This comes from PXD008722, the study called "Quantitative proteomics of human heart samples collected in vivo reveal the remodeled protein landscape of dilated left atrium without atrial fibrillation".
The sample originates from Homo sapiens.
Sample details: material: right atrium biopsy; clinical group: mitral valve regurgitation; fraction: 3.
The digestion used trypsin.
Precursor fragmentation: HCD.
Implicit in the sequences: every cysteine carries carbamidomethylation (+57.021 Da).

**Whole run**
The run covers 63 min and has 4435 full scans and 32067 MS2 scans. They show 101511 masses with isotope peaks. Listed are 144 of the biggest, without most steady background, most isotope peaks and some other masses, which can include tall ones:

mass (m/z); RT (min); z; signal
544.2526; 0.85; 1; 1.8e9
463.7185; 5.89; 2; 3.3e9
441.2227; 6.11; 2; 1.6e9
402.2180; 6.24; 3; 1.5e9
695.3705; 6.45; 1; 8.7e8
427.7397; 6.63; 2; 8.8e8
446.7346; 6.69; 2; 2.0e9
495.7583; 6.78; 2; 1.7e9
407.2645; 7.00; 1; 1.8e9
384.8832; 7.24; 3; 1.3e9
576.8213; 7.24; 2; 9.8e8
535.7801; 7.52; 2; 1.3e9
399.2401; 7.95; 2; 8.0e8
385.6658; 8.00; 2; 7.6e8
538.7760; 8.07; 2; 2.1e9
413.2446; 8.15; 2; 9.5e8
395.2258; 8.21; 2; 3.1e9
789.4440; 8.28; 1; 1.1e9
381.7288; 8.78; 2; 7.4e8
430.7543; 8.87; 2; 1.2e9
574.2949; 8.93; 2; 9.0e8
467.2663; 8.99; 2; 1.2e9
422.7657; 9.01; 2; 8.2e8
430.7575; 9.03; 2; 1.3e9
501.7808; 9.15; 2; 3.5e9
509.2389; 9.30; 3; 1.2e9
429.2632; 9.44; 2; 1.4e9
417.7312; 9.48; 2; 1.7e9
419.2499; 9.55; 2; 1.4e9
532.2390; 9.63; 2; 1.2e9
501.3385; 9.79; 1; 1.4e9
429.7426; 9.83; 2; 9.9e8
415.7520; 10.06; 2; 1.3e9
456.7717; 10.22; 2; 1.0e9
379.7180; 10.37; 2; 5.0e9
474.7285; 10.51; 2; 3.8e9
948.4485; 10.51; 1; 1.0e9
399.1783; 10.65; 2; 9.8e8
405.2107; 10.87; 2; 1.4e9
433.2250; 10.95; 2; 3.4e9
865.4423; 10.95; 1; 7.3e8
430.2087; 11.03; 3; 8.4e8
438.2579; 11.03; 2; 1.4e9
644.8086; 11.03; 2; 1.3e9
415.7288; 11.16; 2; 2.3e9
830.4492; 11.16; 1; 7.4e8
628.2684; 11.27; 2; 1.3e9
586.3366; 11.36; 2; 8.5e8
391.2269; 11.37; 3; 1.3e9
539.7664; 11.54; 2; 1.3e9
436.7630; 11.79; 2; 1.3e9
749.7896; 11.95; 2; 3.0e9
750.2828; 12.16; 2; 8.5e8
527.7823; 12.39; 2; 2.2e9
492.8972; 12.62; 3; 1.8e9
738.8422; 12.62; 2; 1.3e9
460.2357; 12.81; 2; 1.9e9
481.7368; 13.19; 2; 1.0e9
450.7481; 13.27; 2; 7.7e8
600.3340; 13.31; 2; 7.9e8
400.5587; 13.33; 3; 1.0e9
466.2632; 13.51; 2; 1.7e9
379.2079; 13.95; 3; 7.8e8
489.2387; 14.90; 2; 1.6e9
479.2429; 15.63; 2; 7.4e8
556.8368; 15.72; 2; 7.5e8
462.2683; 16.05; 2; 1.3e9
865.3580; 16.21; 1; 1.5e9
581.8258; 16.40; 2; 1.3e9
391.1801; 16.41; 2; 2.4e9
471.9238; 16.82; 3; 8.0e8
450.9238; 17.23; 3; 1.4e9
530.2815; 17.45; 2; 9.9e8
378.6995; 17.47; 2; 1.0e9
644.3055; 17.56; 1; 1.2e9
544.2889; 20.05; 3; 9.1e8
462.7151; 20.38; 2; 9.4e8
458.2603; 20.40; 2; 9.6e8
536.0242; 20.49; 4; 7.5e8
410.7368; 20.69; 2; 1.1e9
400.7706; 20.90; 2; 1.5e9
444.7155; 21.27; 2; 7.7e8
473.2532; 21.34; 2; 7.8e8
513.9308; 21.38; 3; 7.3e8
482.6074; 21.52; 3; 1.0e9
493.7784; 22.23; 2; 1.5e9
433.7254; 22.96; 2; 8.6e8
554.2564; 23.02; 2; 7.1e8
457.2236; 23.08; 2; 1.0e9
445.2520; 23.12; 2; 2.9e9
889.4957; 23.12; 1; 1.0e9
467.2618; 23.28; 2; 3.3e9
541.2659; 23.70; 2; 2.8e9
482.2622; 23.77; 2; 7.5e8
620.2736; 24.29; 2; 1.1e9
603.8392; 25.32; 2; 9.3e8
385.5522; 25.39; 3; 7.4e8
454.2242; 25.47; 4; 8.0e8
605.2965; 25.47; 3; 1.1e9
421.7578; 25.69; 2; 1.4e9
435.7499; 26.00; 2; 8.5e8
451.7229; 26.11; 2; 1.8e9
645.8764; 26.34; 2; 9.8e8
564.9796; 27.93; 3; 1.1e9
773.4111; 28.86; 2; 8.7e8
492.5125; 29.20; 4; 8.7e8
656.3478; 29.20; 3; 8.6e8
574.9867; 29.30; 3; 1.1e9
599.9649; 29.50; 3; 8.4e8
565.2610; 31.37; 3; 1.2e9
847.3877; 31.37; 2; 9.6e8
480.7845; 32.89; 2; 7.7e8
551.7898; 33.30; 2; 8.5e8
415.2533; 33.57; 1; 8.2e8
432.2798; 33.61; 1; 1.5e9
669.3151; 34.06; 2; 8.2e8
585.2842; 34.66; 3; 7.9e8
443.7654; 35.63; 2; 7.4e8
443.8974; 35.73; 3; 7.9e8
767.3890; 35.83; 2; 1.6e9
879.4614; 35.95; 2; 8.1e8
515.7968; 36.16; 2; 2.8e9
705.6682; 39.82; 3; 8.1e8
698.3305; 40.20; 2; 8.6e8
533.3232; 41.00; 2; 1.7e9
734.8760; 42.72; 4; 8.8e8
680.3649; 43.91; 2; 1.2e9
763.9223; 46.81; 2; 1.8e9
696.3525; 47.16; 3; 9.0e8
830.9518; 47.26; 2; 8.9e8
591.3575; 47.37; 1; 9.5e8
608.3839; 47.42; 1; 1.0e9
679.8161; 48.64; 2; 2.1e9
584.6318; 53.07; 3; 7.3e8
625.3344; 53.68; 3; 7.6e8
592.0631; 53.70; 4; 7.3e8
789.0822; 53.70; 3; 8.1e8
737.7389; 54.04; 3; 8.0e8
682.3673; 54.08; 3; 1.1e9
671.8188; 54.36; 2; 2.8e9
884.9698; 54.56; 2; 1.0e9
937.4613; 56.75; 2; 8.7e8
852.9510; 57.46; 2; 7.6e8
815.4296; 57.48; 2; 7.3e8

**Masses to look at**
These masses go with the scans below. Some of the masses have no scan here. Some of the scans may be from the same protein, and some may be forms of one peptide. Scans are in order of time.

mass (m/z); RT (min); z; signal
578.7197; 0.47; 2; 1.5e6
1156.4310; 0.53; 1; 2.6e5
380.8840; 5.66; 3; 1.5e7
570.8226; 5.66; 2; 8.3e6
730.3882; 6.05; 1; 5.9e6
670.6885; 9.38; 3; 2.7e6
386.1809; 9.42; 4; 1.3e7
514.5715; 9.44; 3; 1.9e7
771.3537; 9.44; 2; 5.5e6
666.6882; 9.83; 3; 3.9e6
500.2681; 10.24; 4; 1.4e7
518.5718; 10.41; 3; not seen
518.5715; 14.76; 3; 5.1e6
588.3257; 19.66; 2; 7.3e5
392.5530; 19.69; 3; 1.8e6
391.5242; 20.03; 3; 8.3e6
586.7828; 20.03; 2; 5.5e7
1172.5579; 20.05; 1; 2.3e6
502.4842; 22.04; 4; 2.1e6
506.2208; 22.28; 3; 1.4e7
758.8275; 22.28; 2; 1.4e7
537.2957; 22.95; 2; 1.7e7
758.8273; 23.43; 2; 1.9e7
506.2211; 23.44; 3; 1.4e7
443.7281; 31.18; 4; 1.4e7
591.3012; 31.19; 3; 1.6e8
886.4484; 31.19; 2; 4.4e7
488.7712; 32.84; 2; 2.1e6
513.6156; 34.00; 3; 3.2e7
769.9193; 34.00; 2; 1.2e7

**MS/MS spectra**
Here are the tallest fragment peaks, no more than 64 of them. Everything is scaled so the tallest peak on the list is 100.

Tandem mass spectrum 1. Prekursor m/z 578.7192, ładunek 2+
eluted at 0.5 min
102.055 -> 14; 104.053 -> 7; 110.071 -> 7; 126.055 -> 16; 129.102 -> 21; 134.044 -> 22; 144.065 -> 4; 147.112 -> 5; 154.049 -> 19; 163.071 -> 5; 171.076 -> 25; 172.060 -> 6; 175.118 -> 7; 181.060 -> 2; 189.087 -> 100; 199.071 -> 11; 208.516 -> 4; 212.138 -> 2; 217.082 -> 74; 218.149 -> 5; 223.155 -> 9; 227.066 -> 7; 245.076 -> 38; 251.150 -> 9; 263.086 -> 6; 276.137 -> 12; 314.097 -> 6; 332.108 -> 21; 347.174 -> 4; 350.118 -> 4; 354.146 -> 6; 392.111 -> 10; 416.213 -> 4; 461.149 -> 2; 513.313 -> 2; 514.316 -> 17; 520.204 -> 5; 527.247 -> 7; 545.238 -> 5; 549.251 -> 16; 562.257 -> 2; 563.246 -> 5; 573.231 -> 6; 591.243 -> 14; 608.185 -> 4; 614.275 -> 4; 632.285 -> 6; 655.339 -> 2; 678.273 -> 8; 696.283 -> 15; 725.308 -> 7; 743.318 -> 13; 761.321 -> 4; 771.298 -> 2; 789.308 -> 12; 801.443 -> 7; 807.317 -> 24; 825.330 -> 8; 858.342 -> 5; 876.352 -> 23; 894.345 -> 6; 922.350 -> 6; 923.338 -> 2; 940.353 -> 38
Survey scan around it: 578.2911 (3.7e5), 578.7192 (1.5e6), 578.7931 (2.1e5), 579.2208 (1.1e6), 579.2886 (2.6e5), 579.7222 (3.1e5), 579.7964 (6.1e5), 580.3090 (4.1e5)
Peak labels:
y_1 +D: 134.044
y_2 +E: 263.086
y_3 +S: 350.118
y_5 +KA: 549.251
y_6 +M(ox): 696.283
y_7 +E: 825.330
y_8 +D: 940.353
b_2 +SE: 217.082
b_3 +D: 332.108
b_4 +E: 461.149
b_5 +M(ox): 608.185
b_7 +KA: 807.317
b_8 +S: 894.345
y_2-H2O: 245.076
y_6-CH4SO: 632.285
y_6-H2O: 678.273
y_8-CH4SO: 876.352
y_8-H2O: 922.350
b_2-H2O: 199.071
b_3-H2O: 314.097
b_7-CH4SO: 743.318
b_7-H2O: 789.308
a_2: 189.087
int. M(ox)K: 276.137
int. M(ox)KA: 347.174
int. DEM(ox): 392.111
int. KASE: 416.213
int. DEM(ox)K: 520.204
immonium E: 102.055
immonium M: 104.053
Rank 1: SEDEM(ox)KASED
Confidence: 99%
Protein: Myoglobin (MB, P02144)

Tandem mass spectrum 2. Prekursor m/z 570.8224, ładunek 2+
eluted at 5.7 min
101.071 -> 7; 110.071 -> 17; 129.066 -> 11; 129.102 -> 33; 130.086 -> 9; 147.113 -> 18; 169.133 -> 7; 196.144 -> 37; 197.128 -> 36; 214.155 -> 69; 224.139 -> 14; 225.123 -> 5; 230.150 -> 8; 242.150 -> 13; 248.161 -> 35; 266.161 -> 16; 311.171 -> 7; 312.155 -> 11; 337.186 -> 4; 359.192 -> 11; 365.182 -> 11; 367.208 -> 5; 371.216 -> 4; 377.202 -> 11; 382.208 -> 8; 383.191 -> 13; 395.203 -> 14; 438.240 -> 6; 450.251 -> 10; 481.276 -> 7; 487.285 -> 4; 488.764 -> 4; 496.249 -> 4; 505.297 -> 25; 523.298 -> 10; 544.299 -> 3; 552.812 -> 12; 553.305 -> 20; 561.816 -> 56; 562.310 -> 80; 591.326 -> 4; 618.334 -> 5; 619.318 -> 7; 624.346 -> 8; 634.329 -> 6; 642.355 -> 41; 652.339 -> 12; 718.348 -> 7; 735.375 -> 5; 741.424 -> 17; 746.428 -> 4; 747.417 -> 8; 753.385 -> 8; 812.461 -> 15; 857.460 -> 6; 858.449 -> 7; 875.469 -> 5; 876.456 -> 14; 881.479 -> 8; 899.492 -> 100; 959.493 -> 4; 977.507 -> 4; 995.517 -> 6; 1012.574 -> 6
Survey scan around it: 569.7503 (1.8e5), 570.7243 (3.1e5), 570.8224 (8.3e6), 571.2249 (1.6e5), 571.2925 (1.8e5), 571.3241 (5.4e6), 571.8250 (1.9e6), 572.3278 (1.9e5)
Peak labels:
y_1 +K: 147.113
y_2 +T: 248.161
y_3 +E: 377.202
y_4 +K: 505.297
y_5 +H: 642.355
y_6 +V: 741.424
y_6++: 371.216
y_7 +A: 812.461
y_8 +S: 899.492
y_8++: 450.251
y_9 +I: 1012.574
b_2 +QI: 242.150
y_1-H2O: 129.102
y_1-NH3: 130.086
y_2-H2O: 230.150
y_3-H2O: 359.192
y_4-H2O: 487.285
y_5-H2O: 624.346
y_8-H2O: 881.479
b_2-H2O: 224.139
b_2-NH3: 225.123
b_3-H2O: 311.171
b_3-NH3: 312.155
b_4-H2O: 382.208
b_4-NH3: 383.191
b_5-H2O: 481.276
b_6-H2O: 618.334
b_6-NH3: 619.318
b_7-H2O: 746.428
b_7-NH3: 747.417
b_8-H2O: 875.469
b_8-NH3: 876.456
b_8-H2O++: 438.240
b_9-NH3: 977.507
b_9-H2O++: 488.764
a_1: 101.071
a_2: 214.155
p-H2O++: 561.816
p-NH3++: 562.310
int. HK: 266.161
int. HKE: 395.203
int. HKET: 496.249
immonium H: 110.071
Rank 1: QISAVHKETK
Confidence: 99%
Protein: Coiled-coil domain-containing protein 93 (CCDC93, Q567U6)

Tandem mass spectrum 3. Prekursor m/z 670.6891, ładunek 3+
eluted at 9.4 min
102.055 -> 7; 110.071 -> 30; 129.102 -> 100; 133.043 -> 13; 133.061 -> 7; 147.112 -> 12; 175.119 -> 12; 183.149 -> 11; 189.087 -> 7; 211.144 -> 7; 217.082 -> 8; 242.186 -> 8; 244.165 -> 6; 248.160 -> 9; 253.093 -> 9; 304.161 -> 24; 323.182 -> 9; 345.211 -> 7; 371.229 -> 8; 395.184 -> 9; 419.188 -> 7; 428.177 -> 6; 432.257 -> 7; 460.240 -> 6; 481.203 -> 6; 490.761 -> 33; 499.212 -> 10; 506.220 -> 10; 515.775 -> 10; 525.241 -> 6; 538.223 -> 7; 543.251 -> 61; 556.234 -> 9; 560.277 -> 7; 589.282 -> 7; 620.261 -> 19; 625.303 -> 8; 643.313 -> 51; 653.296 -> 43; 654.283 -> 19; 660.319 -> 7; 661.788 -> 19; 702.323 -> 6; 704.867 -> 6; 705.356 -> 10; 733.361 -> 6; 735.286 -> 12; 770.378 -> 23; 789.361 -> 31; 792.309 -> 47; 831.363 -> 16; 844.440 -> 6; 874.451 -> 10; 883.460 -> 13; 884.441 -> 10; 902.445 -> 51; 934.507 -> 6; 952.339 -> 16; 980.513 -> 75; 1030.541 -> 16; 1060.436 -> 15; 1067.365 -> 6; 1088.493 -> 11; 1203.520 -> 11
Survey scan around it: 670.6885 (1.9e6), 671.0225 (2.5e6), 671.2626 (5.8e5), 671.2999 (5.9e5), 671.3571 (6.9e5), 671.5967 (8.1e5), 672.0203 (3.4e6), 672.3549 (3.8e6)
Peak labels:
y_1 +K: 147.112
y_2 +T: 248.160
y_7: 770.378
y_8 +L: 883.460
y_9 +P: 980.513
y_9++: 490.761
y_15++: 844.440
b_3 +KGH: 323.182
b_4 +H: 460.240
b_5 +E: 589.282
b_6 +A: 660.319
b_7 +E: 789.361
b_7++: 395.184
b_8 +I: 902.445
b_9 +K: 1030.541
b_9++: 515.775
y_1-H2O: 129.102
b_8-H2O: 884.441
a_8: 874.451
int. EIK: 371.229
immonium E: 102.055
immonium H: 110.071
Rank 1: KGHHEAEIKPLAQS(fo)HATK
Confidence: 45%
Competing matches: KGHHEAELKPLAQS(fo)HATK, probability 35%; anything else, probability 20%
Protein: Myoglobin (MB, P02144)

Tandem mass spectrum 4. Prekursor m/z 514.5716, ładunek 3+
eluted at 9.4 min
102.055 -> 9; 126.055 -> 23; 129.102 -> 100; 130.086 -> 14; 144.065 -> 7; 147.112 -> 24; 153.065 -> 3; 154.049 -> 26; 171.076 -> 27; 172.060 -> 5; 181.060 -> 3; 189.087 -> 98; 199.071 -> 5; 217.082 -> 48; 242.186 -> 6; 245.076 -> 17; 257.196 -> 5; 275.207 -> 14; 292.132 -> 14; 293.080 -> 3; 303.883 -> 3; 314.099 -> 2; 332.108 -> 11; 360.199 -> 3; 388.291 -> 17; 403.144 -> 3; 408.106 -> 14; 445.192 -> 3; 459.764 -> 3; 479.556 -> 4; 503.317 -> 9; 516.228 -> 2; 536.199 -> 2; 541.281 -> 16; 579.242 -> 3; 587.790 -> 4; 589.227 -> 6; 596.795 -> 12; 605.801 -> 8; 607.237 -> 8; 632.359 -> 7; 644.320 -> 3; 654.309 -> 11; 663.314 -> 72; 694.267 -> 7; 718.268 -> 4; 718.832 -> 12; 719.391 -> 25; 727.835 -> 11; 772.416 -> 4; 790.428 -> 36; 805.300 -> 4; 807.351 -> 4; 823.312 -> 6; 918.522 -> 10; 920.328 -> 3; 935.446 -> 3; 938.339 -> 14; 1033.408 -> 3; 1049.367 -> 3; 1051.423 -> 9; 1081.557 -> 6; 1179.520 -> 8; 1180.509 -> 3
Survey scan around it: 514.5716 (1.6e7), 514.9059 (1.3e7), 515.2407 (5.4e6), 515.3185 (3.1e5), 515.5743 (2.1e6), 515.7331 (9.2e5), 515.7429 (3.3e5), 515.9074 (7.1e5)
Compared with scan 1, this peptide measures about 385.27 Da heavier. The peaks in common include scan 1's b_2 and b_3. Moved by the same mass: scan 1's y_6 to 1081.557 (y_9 here).
Peak labels:
y_1 +K: 147.112
y_2 +K: 275.207
y_3 +L: 388.291
y_4 +D: 503.317
y_5 +E: 632.359
y_6 +S: 719.391
y_6++: 360.199
y_7 +A: 790.428
y_8 +K: 918.522
y_8++: 459.764
y_9 +M(diox): 1081.557
y_9++: 541.281
y_10++ +E: 605.801
y_11++ +D: 663.314
y_12++ +E: 727.835
b_2 +SE: 217.082
b_3 +D: 332.108
b_7: 823.312
y_1-H2O: 129.102
y_1-NH3: 130.086
y_2-H2O: 257.196
y_7-H2O: 772.416
y_10-H2O++: 596.795
y_11-H2O++: 654.309
y_12-H2O++: 718.832
b_2-H2O: 199.071
b_3-H2O: 314.099
b_7-H2O: 805.300
a_2: 189.087
int. LK: 242.186
int. ED: 245.076
int. M(diox)K: 292.132
int. EM(diox): 293.080
int. ASED: 403.144
int. DEM(diox): 408.106
int. SEDL: 445.192
int. DEM(diox)K: 536.199
immonium E: 102.055
Rank 1: SEDEM(diox)KASEDLKK
Confidence: 90%
Protein: Myoglobin (MB, P02144)

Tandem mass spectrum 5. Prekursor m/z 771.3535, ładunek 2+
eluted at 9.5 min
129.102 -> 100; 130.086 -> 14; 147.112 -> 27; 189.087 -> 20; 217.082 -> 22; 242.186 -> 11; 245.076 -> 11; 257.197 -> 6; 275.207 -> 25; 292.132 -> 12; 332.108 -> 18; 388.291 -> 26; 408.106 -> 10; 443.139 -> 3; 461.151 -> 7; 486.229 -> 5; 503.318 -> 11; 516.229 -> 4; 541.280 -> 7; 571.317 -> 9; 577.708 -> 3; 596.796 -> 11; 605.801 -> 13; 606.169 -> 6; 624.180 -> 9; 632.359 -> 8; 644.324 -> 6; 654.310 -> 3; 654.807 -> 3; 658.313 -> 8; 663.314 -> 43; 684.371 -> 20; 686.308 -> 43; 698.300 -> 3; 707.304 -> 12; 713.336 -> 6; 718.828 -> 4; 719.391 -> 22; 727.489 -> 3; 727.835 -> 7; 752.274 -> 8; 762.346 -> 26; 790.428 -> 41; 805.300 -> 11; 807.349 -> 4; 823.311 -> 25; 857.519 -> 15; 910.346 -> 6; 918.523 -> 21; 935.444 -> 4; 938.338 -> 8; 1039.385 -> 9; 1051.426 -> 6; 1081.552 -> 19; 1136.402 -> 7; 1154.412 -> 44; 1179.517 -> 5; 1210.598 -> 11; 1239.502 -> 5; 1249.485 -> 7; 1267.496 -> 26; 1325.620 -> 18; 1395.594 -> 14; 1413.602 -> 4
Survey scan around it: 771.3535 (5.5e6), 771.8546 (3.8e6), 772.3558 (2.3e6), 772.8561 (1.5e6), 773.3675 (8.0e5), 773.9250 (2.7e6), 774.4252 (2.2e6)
Same neutral mass as scan 4, in a different charge state and at about the same time. Recurring here: scan 4's y_6, y_7, y_8, y_9, y_9++, y_10++, y_11++ and y_12++.
Peak labels:
y_1 +K: 147.112
y_2 +K: 275.207
y_3 +L: 388.291
y_4 +D: 503.318
y_5 +E: 632.359
y_6 +S: 719.391
y_7 +A: 790.428
y_8 +K: 918.523
y_9 +M(diox): 1081.552
y_9++: 541.280
y_10 +E: 1210.598
y_10++: 605.801
y_11 +D: 1325.620
y_11++: 663.314
y_12++ +E: 727.835
b_2 +SE: 217.082
b_3 +D: 332.108
b_4 +E: 461.151
b_5 +M(diox): 624.180
b_6 +K: 752.274
b_7 +A: 823.311
b_8 +S: 910.346
b_9 +E: 1039.385
b_10 +D: 1154.412
b_10++: 577.708
b_11 +L: 1267.496
b_12 +K: 1395.594
b_12++: 698.300
y_1-H2O: 129.102
y_1-NH3: 130.086
y_2-H2O: 257.197
y_10-H2O++: 596.796
y_11-H2O++: 654.310
y_11-NH3++: 654.807
y_12-H2O++: 718.828
b_4-H2O: 443.139
b_5-H2O: 606.169
b_7-H2O: 805.300
b_10-H2O: 1136.402
b_11-H2O: 1249.485
a_2: 189.087
a_11: 1239.502
p-H2O++: 762.346
int. LK: 242.186
int. ED: 245.076
int. M(diox)K: 292.132
int. DEM(diox): 408.106
Rank 1: SEDEM(diox)KASEDLKK
Confidence: 90%
Protein: Myoglobin (MB, P02144)

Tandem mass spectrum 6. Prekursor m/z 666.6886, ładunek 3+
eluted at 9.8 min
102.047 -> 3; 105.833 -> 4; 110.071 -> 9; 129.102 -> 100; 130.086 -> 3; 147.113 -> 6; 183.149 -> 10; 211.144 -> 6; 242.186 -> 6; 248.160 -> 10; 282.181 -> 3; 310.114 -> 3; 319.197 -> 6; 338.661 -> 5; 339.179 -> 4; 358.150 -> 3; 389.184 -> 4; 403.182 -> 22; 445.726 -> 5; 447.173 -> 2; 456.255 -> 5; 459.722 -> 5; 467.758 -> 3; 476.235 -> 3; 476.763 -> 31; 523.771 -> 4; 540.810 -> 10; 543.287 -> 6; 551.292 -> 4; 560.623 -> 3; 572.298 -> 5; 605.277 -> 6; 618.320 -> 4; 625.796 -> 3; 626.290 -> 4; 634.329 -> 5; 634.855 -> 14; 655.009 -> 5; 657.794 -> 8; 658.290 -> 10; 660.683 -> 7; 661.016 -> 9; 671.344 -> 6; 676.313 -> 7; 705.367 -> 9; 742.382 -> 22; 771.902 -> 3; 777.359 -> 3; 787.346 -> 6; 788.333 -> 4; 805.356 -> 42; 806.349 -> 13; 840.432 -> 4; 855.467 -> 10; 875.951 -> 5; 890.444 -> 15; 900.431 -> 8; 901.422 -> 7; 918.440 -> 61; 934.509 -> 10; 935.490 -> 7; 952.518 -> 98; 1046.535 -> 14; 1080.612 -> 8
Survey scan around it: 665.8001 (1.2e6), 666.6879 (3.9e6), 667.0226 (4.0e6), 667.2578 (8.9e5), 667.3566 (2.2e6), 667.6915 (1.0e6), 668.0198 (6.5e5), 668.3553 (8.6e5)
Peak labels:
y_1 +K: 147.113
y_2 +T: 248.160
y_3 +A: 319.197
y_4 +H: 456.255
y_5 +S: 543.287
y_6 +Q: 671.344
y_7 +A: 742.382
y_8 +L: 855.467
y_9 +P: 952.518
y_9++: 476.763
y_10 +K: 1080.612
y_10++: 540.810
b_3 +KGH(ox): 339.179
b_4 +H: 476.235
b_5 +E: 605.277
b_6 +A: 676.313
b_6++: 338.661
b_7 +E: 805.356
b_7++: 403.182
b_8 +I: 918.440
b_8++: 459.722
b_9 +K: 1046.535
b_9++: 523.771
b_10++ +P: 572.298
b_14++: 771.902
b_15++ +H: 840.432
b_16++ +A: 875.951
y_1-H2O: 129.102
y_1-NH3: 130.086
y_9-H2O: 934.509
y_9-H2O++: 467.758
b_7-H2O: 787.346
b_7-NH3: 788.333
b_8-H2O: 900.431
b_8-NH3: 901.422
a_7: 777.359
a_8: 890.444
p-H2O+++: 660.683
p-NH3+++: 661.016
int. PL-CO: 183.149
int. PL: 211.144
int. IK: 242.186
int. PLA: 282.181
int. PLAQSH: 634.329
immonium H: 110.071
Rank 1: KGH(ox)HEAEIKPLAQSHATK
Confidence: 35%
Competing matches: KGH(ox)HEAELKPLAQSHATK, probability 30%; KGHH(ox)EAEIKPLAQSHATK, probability 5%; anything else, probability 30%
Protein: Myoglobin (MB, P02144), if the peptide is right

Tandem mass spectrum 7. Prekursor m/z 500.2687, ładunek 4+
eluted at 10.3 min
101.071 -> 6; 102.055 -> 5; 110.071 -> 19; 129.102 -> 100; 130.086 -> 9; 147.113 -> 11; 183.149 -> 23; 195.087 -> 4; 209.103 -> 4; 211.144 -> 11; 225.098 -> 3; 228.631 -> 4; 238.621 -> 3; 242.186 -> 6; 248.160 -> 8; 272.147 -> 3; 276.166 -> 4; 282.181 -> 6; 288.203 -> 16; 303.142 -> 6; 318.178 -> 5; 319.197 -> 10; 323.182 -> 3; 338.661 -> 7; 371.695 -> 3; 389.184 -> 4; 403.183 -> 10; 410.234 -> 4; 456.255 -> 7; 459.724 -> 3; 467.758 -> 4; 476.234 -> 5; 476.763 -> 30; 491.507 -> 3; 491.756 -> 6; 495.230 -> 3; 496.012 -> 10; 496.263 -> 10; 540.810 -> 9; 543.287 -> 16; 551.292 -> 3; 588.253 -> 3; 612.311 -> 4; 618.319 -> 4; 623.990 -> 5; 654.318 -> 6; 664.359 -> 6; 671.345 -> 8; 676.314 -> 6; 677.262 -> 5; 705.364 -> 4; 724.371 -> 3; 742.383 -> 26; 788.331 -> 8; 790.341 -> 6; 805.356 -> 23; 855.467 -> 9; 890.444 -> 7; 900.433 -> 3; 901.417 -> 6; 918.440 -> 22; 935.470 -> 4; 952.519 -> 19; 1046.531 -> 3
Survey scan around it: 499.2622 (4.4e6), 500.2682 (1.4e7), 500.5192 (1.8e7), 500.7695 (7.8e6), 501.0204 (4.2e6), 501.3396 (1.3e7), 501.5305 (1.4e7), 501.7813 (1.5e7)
Peak labels:
y_1 +K: 147.113
y_2 +T: 248.160
y_3 +A: 319.197
y_4 +H: 456.255
y_4++: 228.631
y_5 +S: 543.287
y_5++: 272.147
y_6 +Q: 671.345
y_7 +A: 742.383
y_7++: 371.695
y_8 +L: 855.467
y_9 +P: 952.519
y_9++: 476.763
y_9+++: 318.178
y_10++ +K: 540.810
y_17+++: 623.990
b_3 +KGH: 323.182
b_4 +H(ox): 476.234
b_4++: 238.621
b_5++ +E: 303.142
b_6 +A: 676.314
b_6++: 338.661
b_7 +E: 805.356
b_7++: 403.183
b_8 +I: 918.440
b_8++: 459.724
b_9 +K: 1046.531
b_12++ +PLA: 664.359
y_1-H2O: 129.102
y_1-NH3: 130.086
y_6-NH3: 654.318
y_7-H2O: 724.371
y_9-H2O++: 467.758
b_5-NH3: 588.253
b_7-NH3: 788.331
b_8-H2O: 900.433
b_8-NH3: 901.417
a_8: 890.444
p-NH3++++: 496.012
int. PL-CO: 183.149
int. GH: 195.087
int. HA: 209.103
int. PL: 211.144
int. SH: 225.098
int. IK: 242.186
int. PLA: 282.181
immonium Q: 101.071
immonium E: 102.055
immonium H: 110.071
p-NH3++++ iso1: 496.263
Rank 1: KGHH(ox)EAEIKPLAQSHATK
Confidence: 45%
Competing matches: KGHH(ox)EAELKPLAQSHATK, probability 35%; KGH(ox)HEAEIKPLAQSHATK, probability 5%
Protein: Myoglobin (MB, P02144)

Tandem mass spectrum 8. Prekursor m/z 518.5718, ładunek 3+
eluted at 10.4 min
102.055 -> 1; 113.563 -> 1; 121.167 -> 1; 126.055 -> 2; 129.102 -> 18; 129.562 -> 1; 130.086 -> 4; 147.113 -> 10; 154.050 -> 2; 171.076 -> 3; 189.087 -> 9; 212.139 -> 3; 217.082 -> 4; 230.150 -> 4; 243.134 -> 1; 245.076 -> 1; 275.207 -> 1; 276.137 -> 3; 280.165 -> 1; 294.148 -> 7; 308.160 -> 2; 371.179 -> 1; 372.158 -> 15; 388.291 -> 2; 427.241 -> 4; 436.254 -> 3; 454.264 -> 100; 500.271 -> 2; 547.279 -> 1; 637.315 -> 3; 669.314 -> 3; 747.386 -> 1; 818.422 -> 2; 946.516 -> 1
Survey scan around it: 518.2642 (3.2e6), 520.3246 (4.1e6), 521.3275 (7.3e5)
Against scan 1, this peptide measures about 397.27 Da heavier. The peaks in common include scan 1's b_2. Shifted by that mass: scan 1's y_3 to 747.386 (y_6 here), y_5 to 946.516 (y_8 here).
Peak labels:
y_1 +K: 147.113
y_2 +K: 275.207
y_3 +L: 388.291
y_6 +S(fo)ED: 747.386
y_7 +A: 818.422
y_8 +K: 946.516
y_9++ +M(ox): 547.279
y_11++ +DE: 669.314
b_2 +SE: 217.082
y_1-H2O: 129.102
y_1-NH3: 130.086
y_11-CH4SO++: 637.315
a_2: 189.087
immonium E: 102.055
Rank 1: SEDEM(ox)KAS(fo)EDLKK
Confidence: 85%
Competing matches: anything else, probability 15%
Protein: Myoglobin (MB, P02144)

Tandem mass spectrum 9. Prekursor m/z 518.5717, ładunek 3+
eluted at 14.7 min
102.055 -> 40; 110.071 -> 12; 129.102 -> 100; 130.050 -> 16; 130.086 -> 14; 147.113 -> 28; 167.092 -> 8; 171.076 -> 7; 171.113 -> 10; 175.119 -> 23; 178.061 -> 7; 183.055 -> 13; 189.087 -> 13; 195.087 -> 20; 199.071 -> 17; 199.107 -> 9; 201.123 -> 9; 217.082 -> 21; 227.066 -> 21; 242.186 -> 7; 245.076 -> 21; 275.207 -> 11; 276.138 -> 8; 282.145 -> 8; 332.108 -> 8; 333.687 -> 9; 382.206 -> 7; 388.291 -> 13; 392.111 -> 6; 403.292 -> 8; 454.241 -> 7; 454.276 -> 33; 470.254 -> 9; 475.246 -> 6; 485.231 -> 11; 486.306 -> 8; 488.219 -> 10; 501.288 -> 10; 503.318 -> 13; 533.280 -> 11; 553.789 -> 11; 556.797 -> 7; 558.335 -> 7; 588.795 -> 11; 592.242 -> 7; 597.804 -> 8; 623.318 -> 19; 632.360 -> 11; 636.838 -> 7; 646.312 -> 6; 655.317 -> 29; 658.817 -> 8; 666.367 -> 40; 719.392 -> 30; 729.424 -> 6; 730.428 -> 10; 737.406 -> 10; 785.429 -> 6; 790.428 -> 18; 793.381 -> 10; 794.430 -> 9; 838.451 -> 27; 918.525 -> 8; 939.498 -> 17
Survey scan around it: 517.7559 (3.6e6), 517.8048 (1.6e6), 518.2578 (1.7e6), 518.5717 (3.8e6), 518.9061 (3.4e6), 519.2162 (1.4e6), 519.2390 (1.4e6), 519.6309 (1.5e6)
The same precursor as scan 8, but 4 min later. A modification may sit on another residue here, which would move the fragments between the two sites. The peaks in common include that scan's y_1, y_2 and y_3.
Peak labels:
y_1 +K: 147.113
y_2 +K: 275.207
y_3 +L: 388.291
y_4 +D: 503.318
y_5 +E: 632.360
y_6 +S: 719.392
y_7 +A: 790.428
y_8 +K: 918.525
y_9++ +M(ox): 533.280
y_10++ +E: 597.804
y_11++ +D: 655.317
b_2 +(fo)-SE: 245.076
y_1-H2O: 129.102
y_1-NH3: 130.086
y_10-H2O++: 588.795
y_11-CH4SO++: 623.318
y_11-H2O++: 646.312
b_2-H2O: 227.066
a_2: 217.082
a_3: 332.108
int. DEM(ox): 392.111
immonium E: 102.055
Rank 1: (fo)-SEDEM(ox)KASEDLKK
Confidence: 55%
Competing matches: S(fo)EDEM(ox)KASEDLKK, probability 30%
Protein: Myoglobin (MB, P02144)

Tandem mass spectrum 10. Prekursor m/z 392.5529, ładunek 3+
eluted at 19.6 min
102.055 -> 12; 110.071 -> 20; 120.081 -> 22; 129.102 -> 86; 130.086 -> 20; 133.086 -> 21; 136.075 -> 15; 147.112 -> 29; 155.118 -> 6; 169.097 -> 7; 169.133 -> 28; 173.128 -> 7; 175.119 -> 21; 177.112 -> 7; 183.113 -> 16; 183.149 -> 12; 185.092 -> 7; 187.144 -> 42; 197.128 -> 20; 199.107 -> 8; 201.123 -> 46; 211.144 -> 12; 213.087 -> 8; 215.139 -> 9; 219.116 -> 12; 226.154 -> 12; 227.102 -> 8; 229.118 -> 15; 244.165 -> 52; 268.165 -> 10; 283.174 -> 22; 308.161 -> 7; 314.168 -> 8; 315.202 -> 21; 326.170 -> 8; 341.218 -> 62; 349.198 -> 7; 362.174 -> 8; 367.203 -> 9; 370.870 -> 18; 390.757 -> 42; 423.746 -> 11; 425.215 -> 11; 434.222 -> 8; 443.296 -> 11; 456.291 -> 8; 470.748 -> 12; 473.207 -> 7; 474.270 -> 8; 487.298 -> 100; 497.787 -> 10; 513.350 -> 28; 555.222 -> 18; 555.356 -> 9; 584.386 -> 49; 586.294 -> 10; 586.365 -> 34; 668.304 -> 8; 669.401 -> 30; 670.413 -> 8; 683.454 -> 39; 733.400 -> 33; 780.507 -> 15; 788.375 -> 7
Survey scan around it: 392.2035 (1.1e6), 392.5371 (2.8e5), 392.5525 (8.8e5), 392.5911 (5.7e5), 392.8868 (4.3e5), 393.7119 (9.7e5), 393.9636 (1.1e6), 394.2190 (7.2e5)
Peak labels:
y_1 +R: 175.119
y_4 +PSK: 487.298
y_5 +V: 586.365
y_6 +M(ox): 733.400
y_6++: 367.203
y_7++ +L: 423.746
y_8++ +T: 474.270
b_2 +VE: 229.118
y_6-CH4SO: 669.401
a_2: 201.123
int. TLM(ox): 362.174
immonium E: 102.055
Rank 1: VETLM(ox)VPSKR
Confidence: 99%
Protein: Kinectin (KTN1, Q86UP2)

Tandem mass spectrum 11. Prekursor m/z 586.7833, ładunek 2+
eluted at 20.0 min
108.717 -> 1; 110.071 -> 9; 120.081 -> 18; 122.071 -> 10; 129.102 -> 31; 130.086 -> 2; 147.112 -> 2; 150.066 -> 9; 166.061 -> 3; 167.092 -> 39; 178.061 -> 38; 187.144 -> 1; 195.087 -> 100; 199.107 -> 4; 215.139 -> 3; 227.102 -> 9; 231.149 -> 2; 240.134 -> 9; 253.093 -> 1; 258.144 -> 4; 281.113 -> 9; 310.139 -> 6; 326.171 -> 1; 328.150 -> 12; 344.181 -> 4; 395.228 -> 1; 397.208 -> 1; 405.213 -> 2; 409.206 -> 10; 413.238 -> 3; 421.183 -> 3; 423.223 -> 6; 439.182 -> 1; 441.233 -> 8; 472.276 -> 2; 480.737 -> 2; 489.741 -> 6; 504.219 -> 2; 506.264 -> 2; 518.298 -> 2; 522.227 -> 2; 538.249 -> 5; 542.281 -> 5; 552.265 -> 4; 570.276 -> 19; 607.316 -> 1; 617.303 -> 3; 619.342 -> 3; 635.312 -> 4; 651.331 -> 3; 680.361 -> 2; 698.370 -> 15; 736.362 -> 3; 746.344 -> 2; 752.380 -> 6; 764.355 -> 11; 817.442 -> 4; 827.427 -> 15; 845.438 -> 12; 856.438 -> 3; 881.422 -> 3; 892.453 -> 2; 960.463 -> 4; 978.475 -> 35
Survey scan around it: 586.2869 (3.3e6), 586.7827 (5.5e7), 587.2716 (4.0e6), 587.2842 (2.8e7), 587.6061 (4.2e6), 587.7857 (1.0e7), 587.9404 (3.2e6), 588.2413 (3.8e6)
Peak labels:
y_2 +FD: 281.113
y_3 +K: 409.206
y_4 +E: 538.249
y_5 +L: 651.331
y_5++: 326.171
y_6 +T: 752.380
y_7 +E: 881.422
y_8 +P: 978.475
y_8++: 489.741
b_2 +GH: 195.087
b_4 +PE: 421.183
b_5 +T: 522.227
b_6 +L: 635.312
b_7 +E: 764.355
b_8 +K: 892.453
y_8-H2O: 960.463
y_8-H2O++: 480.737
b_5-H2O: 504.219
b_6-H2O: 617.303
b_7-H2O: 746.344
a_2: 167.092
a_6: 607.316
a_7: 736.362
int. TL-CO: 187.144
int. PE-CO: 199.107
int. TL: 215.139
int. PE: 227.102
int. EK-H2O: 240.134
int. EK: 258.144
int. PET-H2O: 310.139
int. PET: 328.150
int. ETL: 344.181
int. EKF: 405.213
int. PETL: 441.233
int. TLEK: 472.276
int. LEKF: 518.298
int. PETLE: 570.276
int. PETLEK: 698.370
immonium H: 110.071
immonium F: 120.081
Rank 1: GHPETLEKFD
Confidence: 99%
Protein: Myoglobin (MB, P02144)

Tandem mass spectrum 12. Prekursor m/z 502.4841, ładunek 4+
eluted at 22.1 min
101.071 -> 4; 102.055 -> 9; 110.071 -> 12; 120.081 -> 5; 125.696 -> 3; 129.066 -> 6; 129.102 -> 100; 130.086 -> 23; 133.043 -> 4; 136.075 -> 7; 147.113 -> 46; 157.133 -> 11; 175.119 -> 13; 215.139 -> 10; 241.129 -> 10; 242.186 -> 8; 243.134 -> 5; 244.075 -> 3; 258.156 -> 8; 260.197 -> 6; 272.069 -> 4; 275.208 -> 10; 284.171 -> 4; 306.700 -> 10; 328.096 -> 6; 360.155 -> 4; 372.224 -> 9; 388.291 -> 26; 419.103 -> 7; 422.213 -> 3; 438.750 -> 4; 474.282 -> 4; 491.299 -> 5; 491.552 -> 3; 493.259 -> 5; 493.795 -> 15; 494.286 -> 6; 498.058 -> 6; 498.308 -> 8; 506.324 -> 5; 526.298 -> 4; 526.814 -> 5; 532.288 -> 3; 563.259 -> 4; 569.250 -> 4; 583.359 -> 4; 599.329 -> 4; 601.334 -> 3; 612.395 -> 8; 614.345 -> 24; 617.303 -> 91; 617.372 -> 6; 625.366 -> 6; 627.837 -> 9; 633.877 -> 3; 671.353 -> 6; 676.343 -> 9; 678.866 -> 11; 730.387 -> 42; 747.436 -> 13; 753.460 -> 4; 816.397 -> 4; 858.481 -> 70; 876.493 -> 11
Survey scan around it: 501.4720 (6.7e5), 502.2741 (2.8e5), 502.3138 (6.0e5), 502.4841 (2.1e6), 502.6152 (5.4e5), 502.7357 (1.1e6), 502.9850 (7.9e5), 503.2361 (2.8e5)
Peak labels:
y_1 +K: 147.113
y_2 +H: 284.171
y_4 +LE: 526.298
y_5 +V: 625.366
y_6 +K: 753.460
y_10++: 599.329
y_11++ +G: 627.837
y_12++ +S: 671.353
y_1-H2O: 129.102
y_1-NH3: 130.086
b_2-H2O: 272.069
b_3-H2O: 419.103
a_1: 102.055
immonium H: 110.071
immonium C(cam): 133.043
Rank 1: ECM(ox)AGTSGSEEVKVLEHK
Confidence: 99%
Protein: Kinectin (KTN1, Q86UP2)

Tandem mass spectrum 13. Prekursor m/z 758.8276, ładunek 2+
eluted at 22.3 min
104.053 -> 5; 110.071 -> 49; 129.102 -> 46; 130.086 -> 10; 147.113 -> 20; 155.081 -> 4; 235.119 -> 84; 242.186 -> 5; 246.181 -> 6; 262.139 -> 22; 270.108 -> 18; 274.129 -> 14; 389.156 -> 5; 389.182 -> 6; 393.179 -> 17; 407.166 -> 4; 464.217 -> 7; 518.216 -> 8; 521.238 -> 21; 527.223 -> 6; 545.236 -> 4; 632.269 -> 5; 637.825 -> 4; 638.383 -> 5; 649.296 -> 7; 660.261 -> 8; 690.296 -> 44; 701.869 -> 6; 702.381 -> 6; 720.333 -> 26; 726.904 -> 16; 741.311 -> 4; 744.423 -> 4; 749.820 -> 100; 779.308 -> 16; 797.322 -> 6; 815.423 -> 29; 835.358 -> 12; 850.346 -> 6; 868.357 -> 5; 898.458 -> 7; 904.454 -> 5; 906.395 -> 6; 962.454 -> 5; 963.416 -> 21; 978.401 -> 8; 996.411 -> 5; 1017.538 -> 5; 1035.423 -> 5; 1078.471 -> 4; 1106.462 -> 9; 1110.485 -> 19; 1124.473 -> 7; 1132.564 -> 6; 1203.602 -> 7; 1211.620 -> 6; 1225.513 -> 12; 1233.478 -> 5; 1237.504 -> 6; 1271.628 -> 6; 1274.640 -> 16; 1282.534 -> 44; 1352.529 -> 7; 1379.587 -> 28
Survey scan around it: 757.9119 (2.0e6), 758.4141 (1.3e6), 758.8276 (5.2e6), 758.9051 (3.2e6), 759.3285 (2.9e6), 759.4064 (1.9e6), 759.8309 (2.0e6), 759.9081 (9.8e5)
Peak labels:
y_1 +K: 147.113
y_2 +N(deam): 262.139
y_3 +M: 393.179
y_4 +A: 464.217
y_5 +G: 521.238
y_6 +Q: 649.296
y_7 +A: 720.333
y_8 +D: 835.358
y_9 +A: 906.395
y_10 +G: 963.416
y_11 +F: 1110.485
y_12 +D: 1225.513
y_13 +G: 1282.534
y_14 +P: 1379.587
y_14++: 690.296
b_2 +HP: 235.119
b_4 +GD: 407.166
b_8: 797.322
b_9 +A: 868.357
b_10 +Q: 996.411
b_11++ +G: 527.223
b_12 +A: 1124.473
y_1-H2O: 129.102
y_1-NH3: 130.086
y_6-NH3: 632.269
b_3-H2O: 274.129
b_4-H2O: 389.156
b_8-H2O: 779.308
b_9-H2O: 850.346
b_10-H2O: 978.401
b_11-H2O: 1035.423
b_11-H2O++: 518.216
b_12-H2O: 1106.462
b_13-H2O: 1237.504
b_14-H2O: 1352.529
p-H2O++: 749.820
int. PG: 155.081
int. PGD: 270.108
int. PGDFGA: 545.236
immonium M: 104.053
immonium H: 110.071
Rank 1: HPGDFGADAQGAMN(deam)K
Confidence: 99%
Protein: Myoglobin (MB, P02144)

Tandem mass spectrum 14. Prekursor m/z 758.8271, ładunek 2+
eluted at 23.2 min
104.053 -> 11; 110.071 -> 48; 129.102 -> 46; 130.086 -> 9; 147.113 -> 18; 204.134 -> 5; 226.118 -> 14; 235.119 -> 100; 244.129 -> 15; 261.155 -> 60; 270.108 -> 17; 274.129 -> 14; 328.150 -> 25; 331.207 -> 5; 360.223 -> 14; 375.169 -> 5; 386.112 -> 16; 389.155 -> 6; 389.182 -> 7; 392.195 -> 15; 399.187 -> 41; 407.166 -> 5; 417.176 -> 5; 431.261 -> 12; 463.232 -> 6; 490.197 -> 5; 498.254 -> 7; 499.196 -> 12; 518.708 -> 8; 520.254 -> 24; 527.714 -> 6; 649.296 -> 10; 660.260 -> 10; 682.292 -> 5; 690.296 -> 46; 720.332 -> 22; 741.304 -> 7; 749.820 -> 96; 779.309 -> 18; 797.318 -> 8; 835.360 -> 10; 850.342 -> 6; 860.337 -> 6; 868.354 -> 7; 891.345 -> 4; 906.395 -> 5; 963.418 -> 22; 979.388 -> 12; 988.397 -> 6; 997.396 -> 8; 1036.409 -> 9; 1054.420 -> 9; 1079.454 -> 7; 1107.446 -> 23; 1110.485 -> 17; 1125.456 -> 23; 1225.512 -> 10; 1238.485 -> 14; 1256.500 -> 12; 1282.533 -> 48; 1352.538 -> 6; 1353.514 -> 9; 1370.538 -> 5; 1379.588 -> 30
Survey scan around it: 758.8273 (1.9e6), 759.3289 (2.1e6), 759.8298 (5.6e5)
The same precursor as scan 13. A modification may sit on another residue here, which would move the fragments between the two sites. Shared peaks include scan 13's y_8, y_9, y_10, y_11, y_12, y_13, y_14 and y_14++.
Peak labels:
y_1 +K: 147.113
y_2 +N: 261.155
y_3 +M: 392.195
y_4 +A: 463.232
y_5 +G: 520.254
y_6 +Q(deam): 649.296
y_7 +A: 720.332
y_8 +D: 835.360
y_9 +A: 906.395
y_10 +G: 963.418
y_11 +F: 1110.485
y_12 +D: 1225.512
y_13 +G: 1282.533
y_14 +P: 1379.588
y_14++: 690.296
b_2 +HP: 235.119
b_4 +GD: 407.166
b_7 +FGA: 682.292
b_8 +D: 797.318
b_9 +A: 868.354
b_10 +Q(deam): 997.396
b_11 +G: 1054.420
b_11++: 527.714
b_12 +A: 1125.456
b_13 +M: 1256.500
b_14 +N: 1370.538
y_1-H2O: 129.102
y_1-NH3: 130.086
y_2-NH3: 244.129
y_3-NH3: 375.169
b_3-H2O: 274.129
b_4-H2O: 389.155
b_8-H2O: 779.309
b_9-H2O: 850.342
b_10-H2O: 979.388
b_10-H2O++: 490.197
b_11-H2O: 1036.409
b_11-H2O++: 518.708
b_12-H2O: 1107.446
b_13-H2O: 1238.485
b_14-H2O: 1352.538
b_14-NH3: 1353.514
p-H2O++: 749.820
int. PGD: 270.108
int. PGDF: 417.176
immonium M: 104.053
immonium H: 110.071
Rank 1: HPGDFGADAQ(deam)GAMNK
Confidence: 99%
Protein: Myoglobin (MB, P02144)

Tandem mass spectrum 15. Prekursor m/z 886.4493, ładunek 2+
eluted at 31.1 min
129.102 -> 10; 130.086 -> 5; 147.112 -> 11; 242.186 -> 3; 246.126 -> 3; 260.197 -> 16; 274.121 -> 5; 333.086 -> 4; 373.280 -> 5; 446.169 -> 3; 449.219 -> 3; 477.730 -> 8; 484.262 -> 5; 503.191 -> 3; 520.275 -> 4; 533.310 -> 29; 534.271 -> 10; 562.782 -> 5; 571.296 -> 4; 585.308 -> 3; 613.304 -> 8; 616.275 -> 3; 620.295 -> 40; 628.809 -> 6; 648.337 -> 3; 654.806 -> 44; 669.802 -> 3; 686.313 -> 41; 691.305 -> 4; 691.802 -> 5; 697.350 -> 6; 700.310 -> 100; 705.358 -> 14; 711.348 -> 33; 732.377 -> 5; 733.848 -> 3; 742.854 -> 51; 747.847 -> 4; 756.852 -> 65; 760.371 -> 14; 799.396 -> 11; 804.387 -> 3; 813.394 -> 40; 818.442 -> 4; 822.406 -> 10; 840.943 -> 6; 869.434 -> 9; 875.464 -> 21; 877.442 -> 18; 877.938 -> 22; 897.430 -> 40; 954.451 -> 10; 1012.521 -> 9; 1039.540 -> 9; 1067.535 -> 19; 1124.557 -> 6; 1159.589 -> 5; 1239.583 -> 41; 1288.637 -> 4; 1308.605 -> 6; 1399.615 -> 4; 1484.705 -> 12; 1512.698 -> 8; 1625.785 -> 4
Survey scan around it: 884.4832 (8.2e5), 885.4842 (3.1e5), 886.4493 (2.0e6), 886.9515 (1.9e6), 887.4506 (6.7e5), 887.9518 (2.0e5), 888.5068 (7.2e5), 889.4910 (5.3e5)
Peak labels:
y_1 +K: 147.112
y_2 +I: 260.197
y_3 +I: 373.280
y_4 +C: 533.310
y_5 +D: 648.337
y_6 +G: 705.358
y_7 +L: 818.442
y_8 +G: 875.464
y_9 +H: 1012.521
y_10 +F: 1159.589
y_11 +E: 1288.637
b_5: 484.262
b_6 +E: 613.304
b_7 +F: 760.371
b_8 +H: 897.430
b_8++: 449.219
b_9 +G: 954.451
b_9++: 477.730
b_10 +L: 1067.535
b_10++: 534.271
b_11 +G: 1124.557
b_11++: 562.782
b_12 +D: 1239.583
b_12++: 620.295
b_13 +C: 1399.615
b_13++: 700.310
b_14 +I: 1512.698
b_14++: 756.852
b_15 +I: 1625.785
b_15++: 813.394
y_1-H2O: 129.102
y_1-NH3: 130.086
y_2-H2O: 242.186
y_10-H2O++: 571.296
b_13-H2O++: 691.305
b_13-NH3++: 691.802
b_14-H2O++: 747.847
b_15-H2O++: 804.387
a_6: 585.308
a_7: 732.377
a_8: 869.434
a_10: 1039.540
a_14: 1484.705
p-H2O++: 877.442
p-NH3++: 877.938
int. CI-CO: 246.126
int. CI: 274.121
int. GDC: 333.086
int. LGDC: 446.169
Rank 1: GAAQREFHGLGDCIIK
Confidence: 99%
Protein: ADP/ATP translocase 1 (SLC25A4, P12235)

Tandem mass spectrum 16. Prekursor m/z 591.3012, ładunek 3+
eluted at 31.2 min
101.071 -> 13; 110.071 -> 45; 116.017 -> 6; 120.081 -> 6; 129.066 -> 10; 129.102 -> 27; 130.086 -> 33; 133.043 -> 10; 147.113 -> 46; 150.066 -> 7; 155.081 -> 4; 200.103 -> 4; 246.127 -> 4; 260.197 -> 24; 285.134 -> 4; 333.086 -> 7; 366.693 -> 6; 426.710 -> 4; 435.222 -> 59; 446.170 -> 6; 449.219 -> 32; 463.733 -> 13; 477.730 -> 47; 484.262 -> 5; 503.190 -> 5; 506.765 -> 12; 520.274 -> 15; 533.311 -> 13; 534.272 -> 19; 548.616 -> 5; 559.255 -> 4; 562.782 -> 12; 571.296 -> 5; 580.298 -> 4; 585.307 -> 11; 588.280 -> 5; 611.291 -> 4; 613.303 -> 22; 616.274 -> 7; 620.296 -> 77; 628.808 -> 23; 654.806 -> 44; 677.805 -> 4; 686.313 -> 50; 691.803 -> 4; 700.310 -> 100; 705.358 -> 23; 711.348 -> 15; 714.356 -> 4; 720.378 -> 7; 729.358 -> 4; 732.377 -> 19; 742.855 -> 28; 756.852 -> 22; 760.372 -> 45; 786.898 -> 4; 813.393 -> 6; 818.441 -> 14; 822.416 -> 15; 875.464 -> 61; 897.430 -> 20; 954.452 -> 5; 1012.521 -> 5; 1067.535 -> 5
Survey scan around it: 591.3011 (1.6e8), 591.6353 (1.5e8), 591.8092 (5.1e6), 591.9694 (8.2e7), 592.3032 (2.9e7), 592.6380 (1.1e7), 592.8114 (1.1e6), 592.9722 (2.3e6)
The same neutral mass as scan 15, in a different charge state and at about the same time. Recurring here: that scan's b_15++, y_1, y_2, y_4, y_6, y_7, y_8 and y_9.
Peak labels:
y_1 +K: 147.113
y_2 +I: 260.197
y_4 +CI: 533.311
y_6 +GD: 705.358
y_7 +L: 818.441
y_8 +G: 875.464
y_9 +H: 1012.521
y_9++: 506.765
y_10++ +F: 580.298
y_13++ +QRE: 786.898
y_14++ +A: 822.416
y_14+++: 548.616
b_2 +GA: 129.066
b_3 +A: 200.103
b_5 +QR: 484.262
b_6 +E: 613.303
b_7 +F: 760.372
b_8 +H: 897.430
b_8++: 449.219
b_9 +G: 954.452
b_9++: 477.730
b_10 +L: 1067.535
b_10++: 534.272
b_11++ +G: 562.782
b_12++ +D: 620.296
b_13++ +C: 700.310
b_14++ +I: 756.852
b_15++ +I: 813.393
y_1-H2O: 129.102
y_1-NH3: 130.086
y_10-H2O++: 571.296
y_12-NH3++: 714.356
b_12-H2O++: 611.291
b_13-NH3++: 691.803
a_2: 101.071
a_6: 585.307
a_7: 732.377
int. FH: 285.134
int. GDC: 333.086
int. LGDC: 446.170
immonium H: 110.071
immonium F: 120.081
immonium C(cam): 133.043
Rank 1: GAAQREFHGLGDCIIK
Confidence: 99%
Protein: ADP/ATP translocase 1 (SLC25A4, P12235)

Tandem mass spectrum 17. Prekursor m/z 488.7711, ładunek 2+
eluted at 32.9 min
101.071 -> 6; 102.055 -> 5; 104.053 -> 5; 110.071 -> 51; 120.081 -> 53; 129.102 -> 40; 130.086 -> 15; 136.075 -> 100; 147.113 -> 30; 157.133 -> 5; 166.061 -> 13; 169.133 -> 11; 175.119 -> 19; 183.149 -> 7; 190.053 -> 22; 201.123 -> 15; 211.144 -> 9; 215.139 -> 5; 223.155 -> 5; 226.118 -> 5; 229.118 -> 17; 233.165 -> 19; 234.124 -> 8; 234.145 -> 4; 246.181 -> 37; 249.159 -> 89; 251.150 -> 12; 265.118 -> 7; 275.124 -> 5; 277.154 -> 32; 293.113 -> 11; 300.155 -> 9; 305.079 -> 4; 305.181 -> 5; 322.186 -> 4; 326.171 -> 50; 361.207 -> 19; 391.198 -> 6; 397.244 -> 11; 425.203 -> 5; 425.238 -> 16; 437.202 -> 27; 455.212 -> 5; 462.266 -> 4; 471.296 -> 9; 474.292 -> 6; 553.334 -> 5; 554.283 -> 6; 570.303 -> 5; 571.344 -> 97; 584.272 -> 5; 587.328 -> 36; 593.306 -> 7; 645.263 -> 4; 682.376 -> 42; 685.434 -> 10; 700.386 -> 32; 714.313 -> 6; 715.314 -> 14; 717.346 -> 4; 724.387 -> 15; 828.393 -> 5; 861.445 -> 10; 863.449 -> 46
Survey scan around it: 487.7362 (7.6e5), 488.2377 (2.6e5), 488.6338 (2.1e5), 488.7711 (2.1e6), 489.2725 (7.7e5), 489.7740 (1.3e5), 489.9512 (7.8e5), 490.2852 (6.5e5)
Peak labels:
y_1 +K: 147.113
y_2 +V: 246.181
y_3 +D: 361.207
y_4 +L: 474.292
y_5 +P: 571.344
y_6 +E: 700.386
y_7 +Y: 863.449
b_2 +IY: 277.154
y_1-H2O: 129.102
y_1-NH3: 130.086
y_5-H2O: 553.334
y_6-H2O: 682.376
a_2: 249.159
int. PL-CO: 183.149
int. LD-CO: 201.123
int. PL: 211.144
int. LD: 229.118
int. YE-CO: 265.118
int. YE: 293.113
int. PLD: 326.171
int. PLDV: 425.238
int. EPLD: 455.212
immonium E: 102.055
immonium Y: 136.075
Rank 1: IYEPLDVK
Confidence: 99%
Protein: Cytosolic phospholipase A2 (PLA2G4A, P47712)

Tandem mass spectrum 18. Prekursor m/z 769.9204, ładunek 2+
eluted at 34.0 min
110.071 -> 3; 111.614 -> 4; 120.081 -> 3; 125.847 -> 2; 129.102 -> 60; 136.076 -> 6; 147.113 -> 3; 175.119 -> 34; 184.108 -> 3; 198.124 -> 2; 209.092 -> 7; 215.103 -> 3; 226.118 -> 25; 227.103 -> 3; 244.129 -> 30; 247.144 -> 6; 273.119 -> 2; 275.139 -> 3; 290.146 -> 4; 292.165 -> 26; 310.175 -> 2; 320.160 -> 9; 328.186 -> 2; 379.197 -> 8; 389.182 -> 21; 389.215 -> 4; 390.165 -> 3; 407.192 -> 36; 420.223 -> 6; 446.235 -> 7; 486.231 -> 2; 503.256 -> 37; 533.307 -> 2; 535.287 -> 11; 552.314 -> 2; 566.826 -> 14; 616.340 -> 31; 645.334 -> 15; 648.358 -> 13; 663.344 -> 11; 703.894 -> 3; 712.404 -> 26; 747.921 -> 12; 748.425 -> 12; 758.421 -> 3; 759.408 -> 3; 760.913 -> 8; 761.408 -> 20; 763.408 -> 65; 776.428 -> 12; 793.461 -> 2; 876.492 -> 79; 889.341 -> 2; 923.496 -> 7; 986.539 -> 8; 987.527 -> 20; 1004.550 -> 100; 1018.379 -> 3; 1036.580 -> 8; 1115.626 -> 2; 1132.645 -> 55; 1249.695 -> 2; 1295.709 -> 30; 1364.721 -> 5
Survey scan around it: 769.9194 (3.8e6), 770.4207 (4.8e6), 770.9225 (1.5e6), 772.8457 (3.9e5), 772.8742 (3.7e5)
Peak labels:
y_1 +R: 175.119
y_2 +D: 290.146
y_3 +V: 389.215
y_4 +G: 446.235
y_5 +G: 503.256
y_6 +L: 616.340
y_7 +F: 763.408
y_8 +L: 876.492
y_9 +Q: 1004.550
y_10 +K: 1132.645
y_10++: 566.826
y_11 +Y: 1295.709
y_11++: 648.358
y_12++ +K: 712.404
b_2 +DK: 244.129
b_3 +Y: 407.192
b_4 +K: 535.287
b_5 +Q: 663.344
b_6 +L: 776.428
b_7 +F: 923.496
b_8 +L: 1036.580
b_11 +GGV: 1249.695
b_12 +D: 1364.721
y_2-NH3: 273.119
y_5-NH3: 486.231
y_9-H2O: 986.539
y_9-NH3: 987.527
y_10-NH3: 1115.626
y_12-NH3++: 703.894
b_2-H2O: 226.118
b_2-NH3: 227.103
b_3-H2O: 389.182
b_3-NH3: 390.165
b_5-H2O: 645.334
b_6-H2O: 758.421
b_6-NH3: 759.408
a_3: 379.197
p-H2O++: 760.913
p-NH3++: 761.408
int. VD: 215.103
int. KY: 292.165
int. YKQ: 420.223
int. YKQL: 533.307
immonium F: 120.081
immonium Y: 136.076
Rank 1: DKYKQLFLGGVDR
Confidence: 99%
Protein: ADP/ATP translocase 1 (SLC25A4, P12235)

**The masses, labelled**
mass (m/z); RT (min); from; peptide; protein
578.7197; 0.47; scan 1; SEDEM(ox)KASED; MB
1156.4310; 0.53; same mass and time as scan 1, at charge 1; SEDEM(ox)KASED; MB
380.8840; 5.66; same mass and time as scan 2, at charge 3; QISAVHKETK; CCDC93
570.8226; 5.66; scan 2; QISAVHKETK; CCDC93
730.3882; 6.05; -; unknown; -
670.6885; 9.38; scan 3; KGHHEAEIKPLAQS(fo)HATK (I or L uncertain); MB
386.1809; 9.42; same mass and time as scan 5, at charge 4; SEDEM(diox)KASEDLKK; MB
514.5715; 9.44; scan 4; SEDEM(diox)KASEDLKK; MB
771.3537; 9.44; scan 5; SEDEM(diox)KASEDLKK; MB
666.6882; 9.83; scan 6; KGH(ox)HEAEIKPLAQSHATK (only a guess); MB, if the peptide is right
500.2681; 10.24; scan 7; KGHH(ox)EAEIKPLAQSHATK (site uncertain); MB
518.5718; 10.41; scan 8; SEDEM(ox)KAS(fo)EDLKK; MB
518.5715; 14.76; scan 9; (fo)-SEDEM(ox)KASEDLKK (site uncertain); MB
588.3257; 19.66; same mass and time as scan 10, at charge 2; VETLM(ox)VPSKR; KTN1
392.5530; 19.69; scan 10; VETLM(ox)VPSKR; KTN1
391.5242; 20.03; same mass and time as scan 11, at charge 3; GHPETLEKFD; MB
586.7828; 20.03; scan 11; GHPETLEKFD; MB
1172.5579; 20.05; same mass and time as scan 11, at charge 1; GHPETLEKFD; MB
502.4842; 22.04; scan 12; ECM(ox)AGTSGSEEVKVLEHK; KTN1
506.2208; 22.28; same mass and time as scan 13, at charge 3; HPGDFGADAQGAMN(deam)K; MB
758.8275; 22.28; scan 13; HPGDFGADAQGAMN(deam)K; MB
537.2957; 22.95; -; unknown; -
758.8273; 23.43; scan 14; HPGDFGADAQ(deam)GAMNK; MB
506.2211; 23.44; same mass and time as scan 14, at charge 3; HPGDFGADAQ(deam)GAMNK; MB
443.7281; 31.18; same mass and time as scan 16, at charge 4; GAAQREFHGLGDCIIK; SLC25A4
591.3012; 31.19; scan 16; GAAQREFHGLGDCIIK; SLC25A4
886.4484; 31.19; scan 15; GAAQREFHGLGDCIIK; SLC25A4
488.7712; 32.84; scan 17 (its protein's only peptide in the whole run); IYEPLDVK; PLA2G4A (rests on one peptide)
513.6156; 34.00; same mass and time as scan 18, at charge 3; DKYKQLFLGGVDR; SLC25A4
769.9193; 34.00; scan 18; DKYKQLFLGGVDR; SLC25A4

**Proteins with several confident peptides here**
- Scans 1, 3, 4, 5, 7, 8, 9, 11, 13 and 14: 5 peptides of Myoglobin (MB, P02144). These scans cover residues 36-45, 52-64, 80-97 and 120-134 of its 154 residues. Scan 6 may belong here too.
- Scans 10 and 12: 2 peptides of Kinectin (KTN1, Q86UP2). These scans cover residues 181-190 and 1104-1121 of its 1357 residues.
- Scans 15, 16 and 18: 2 peptides of ADP/ATP translocase 1 (SLC25A4, P12235). These scans cover residues 93-105 and 148-163 of its 298 residues.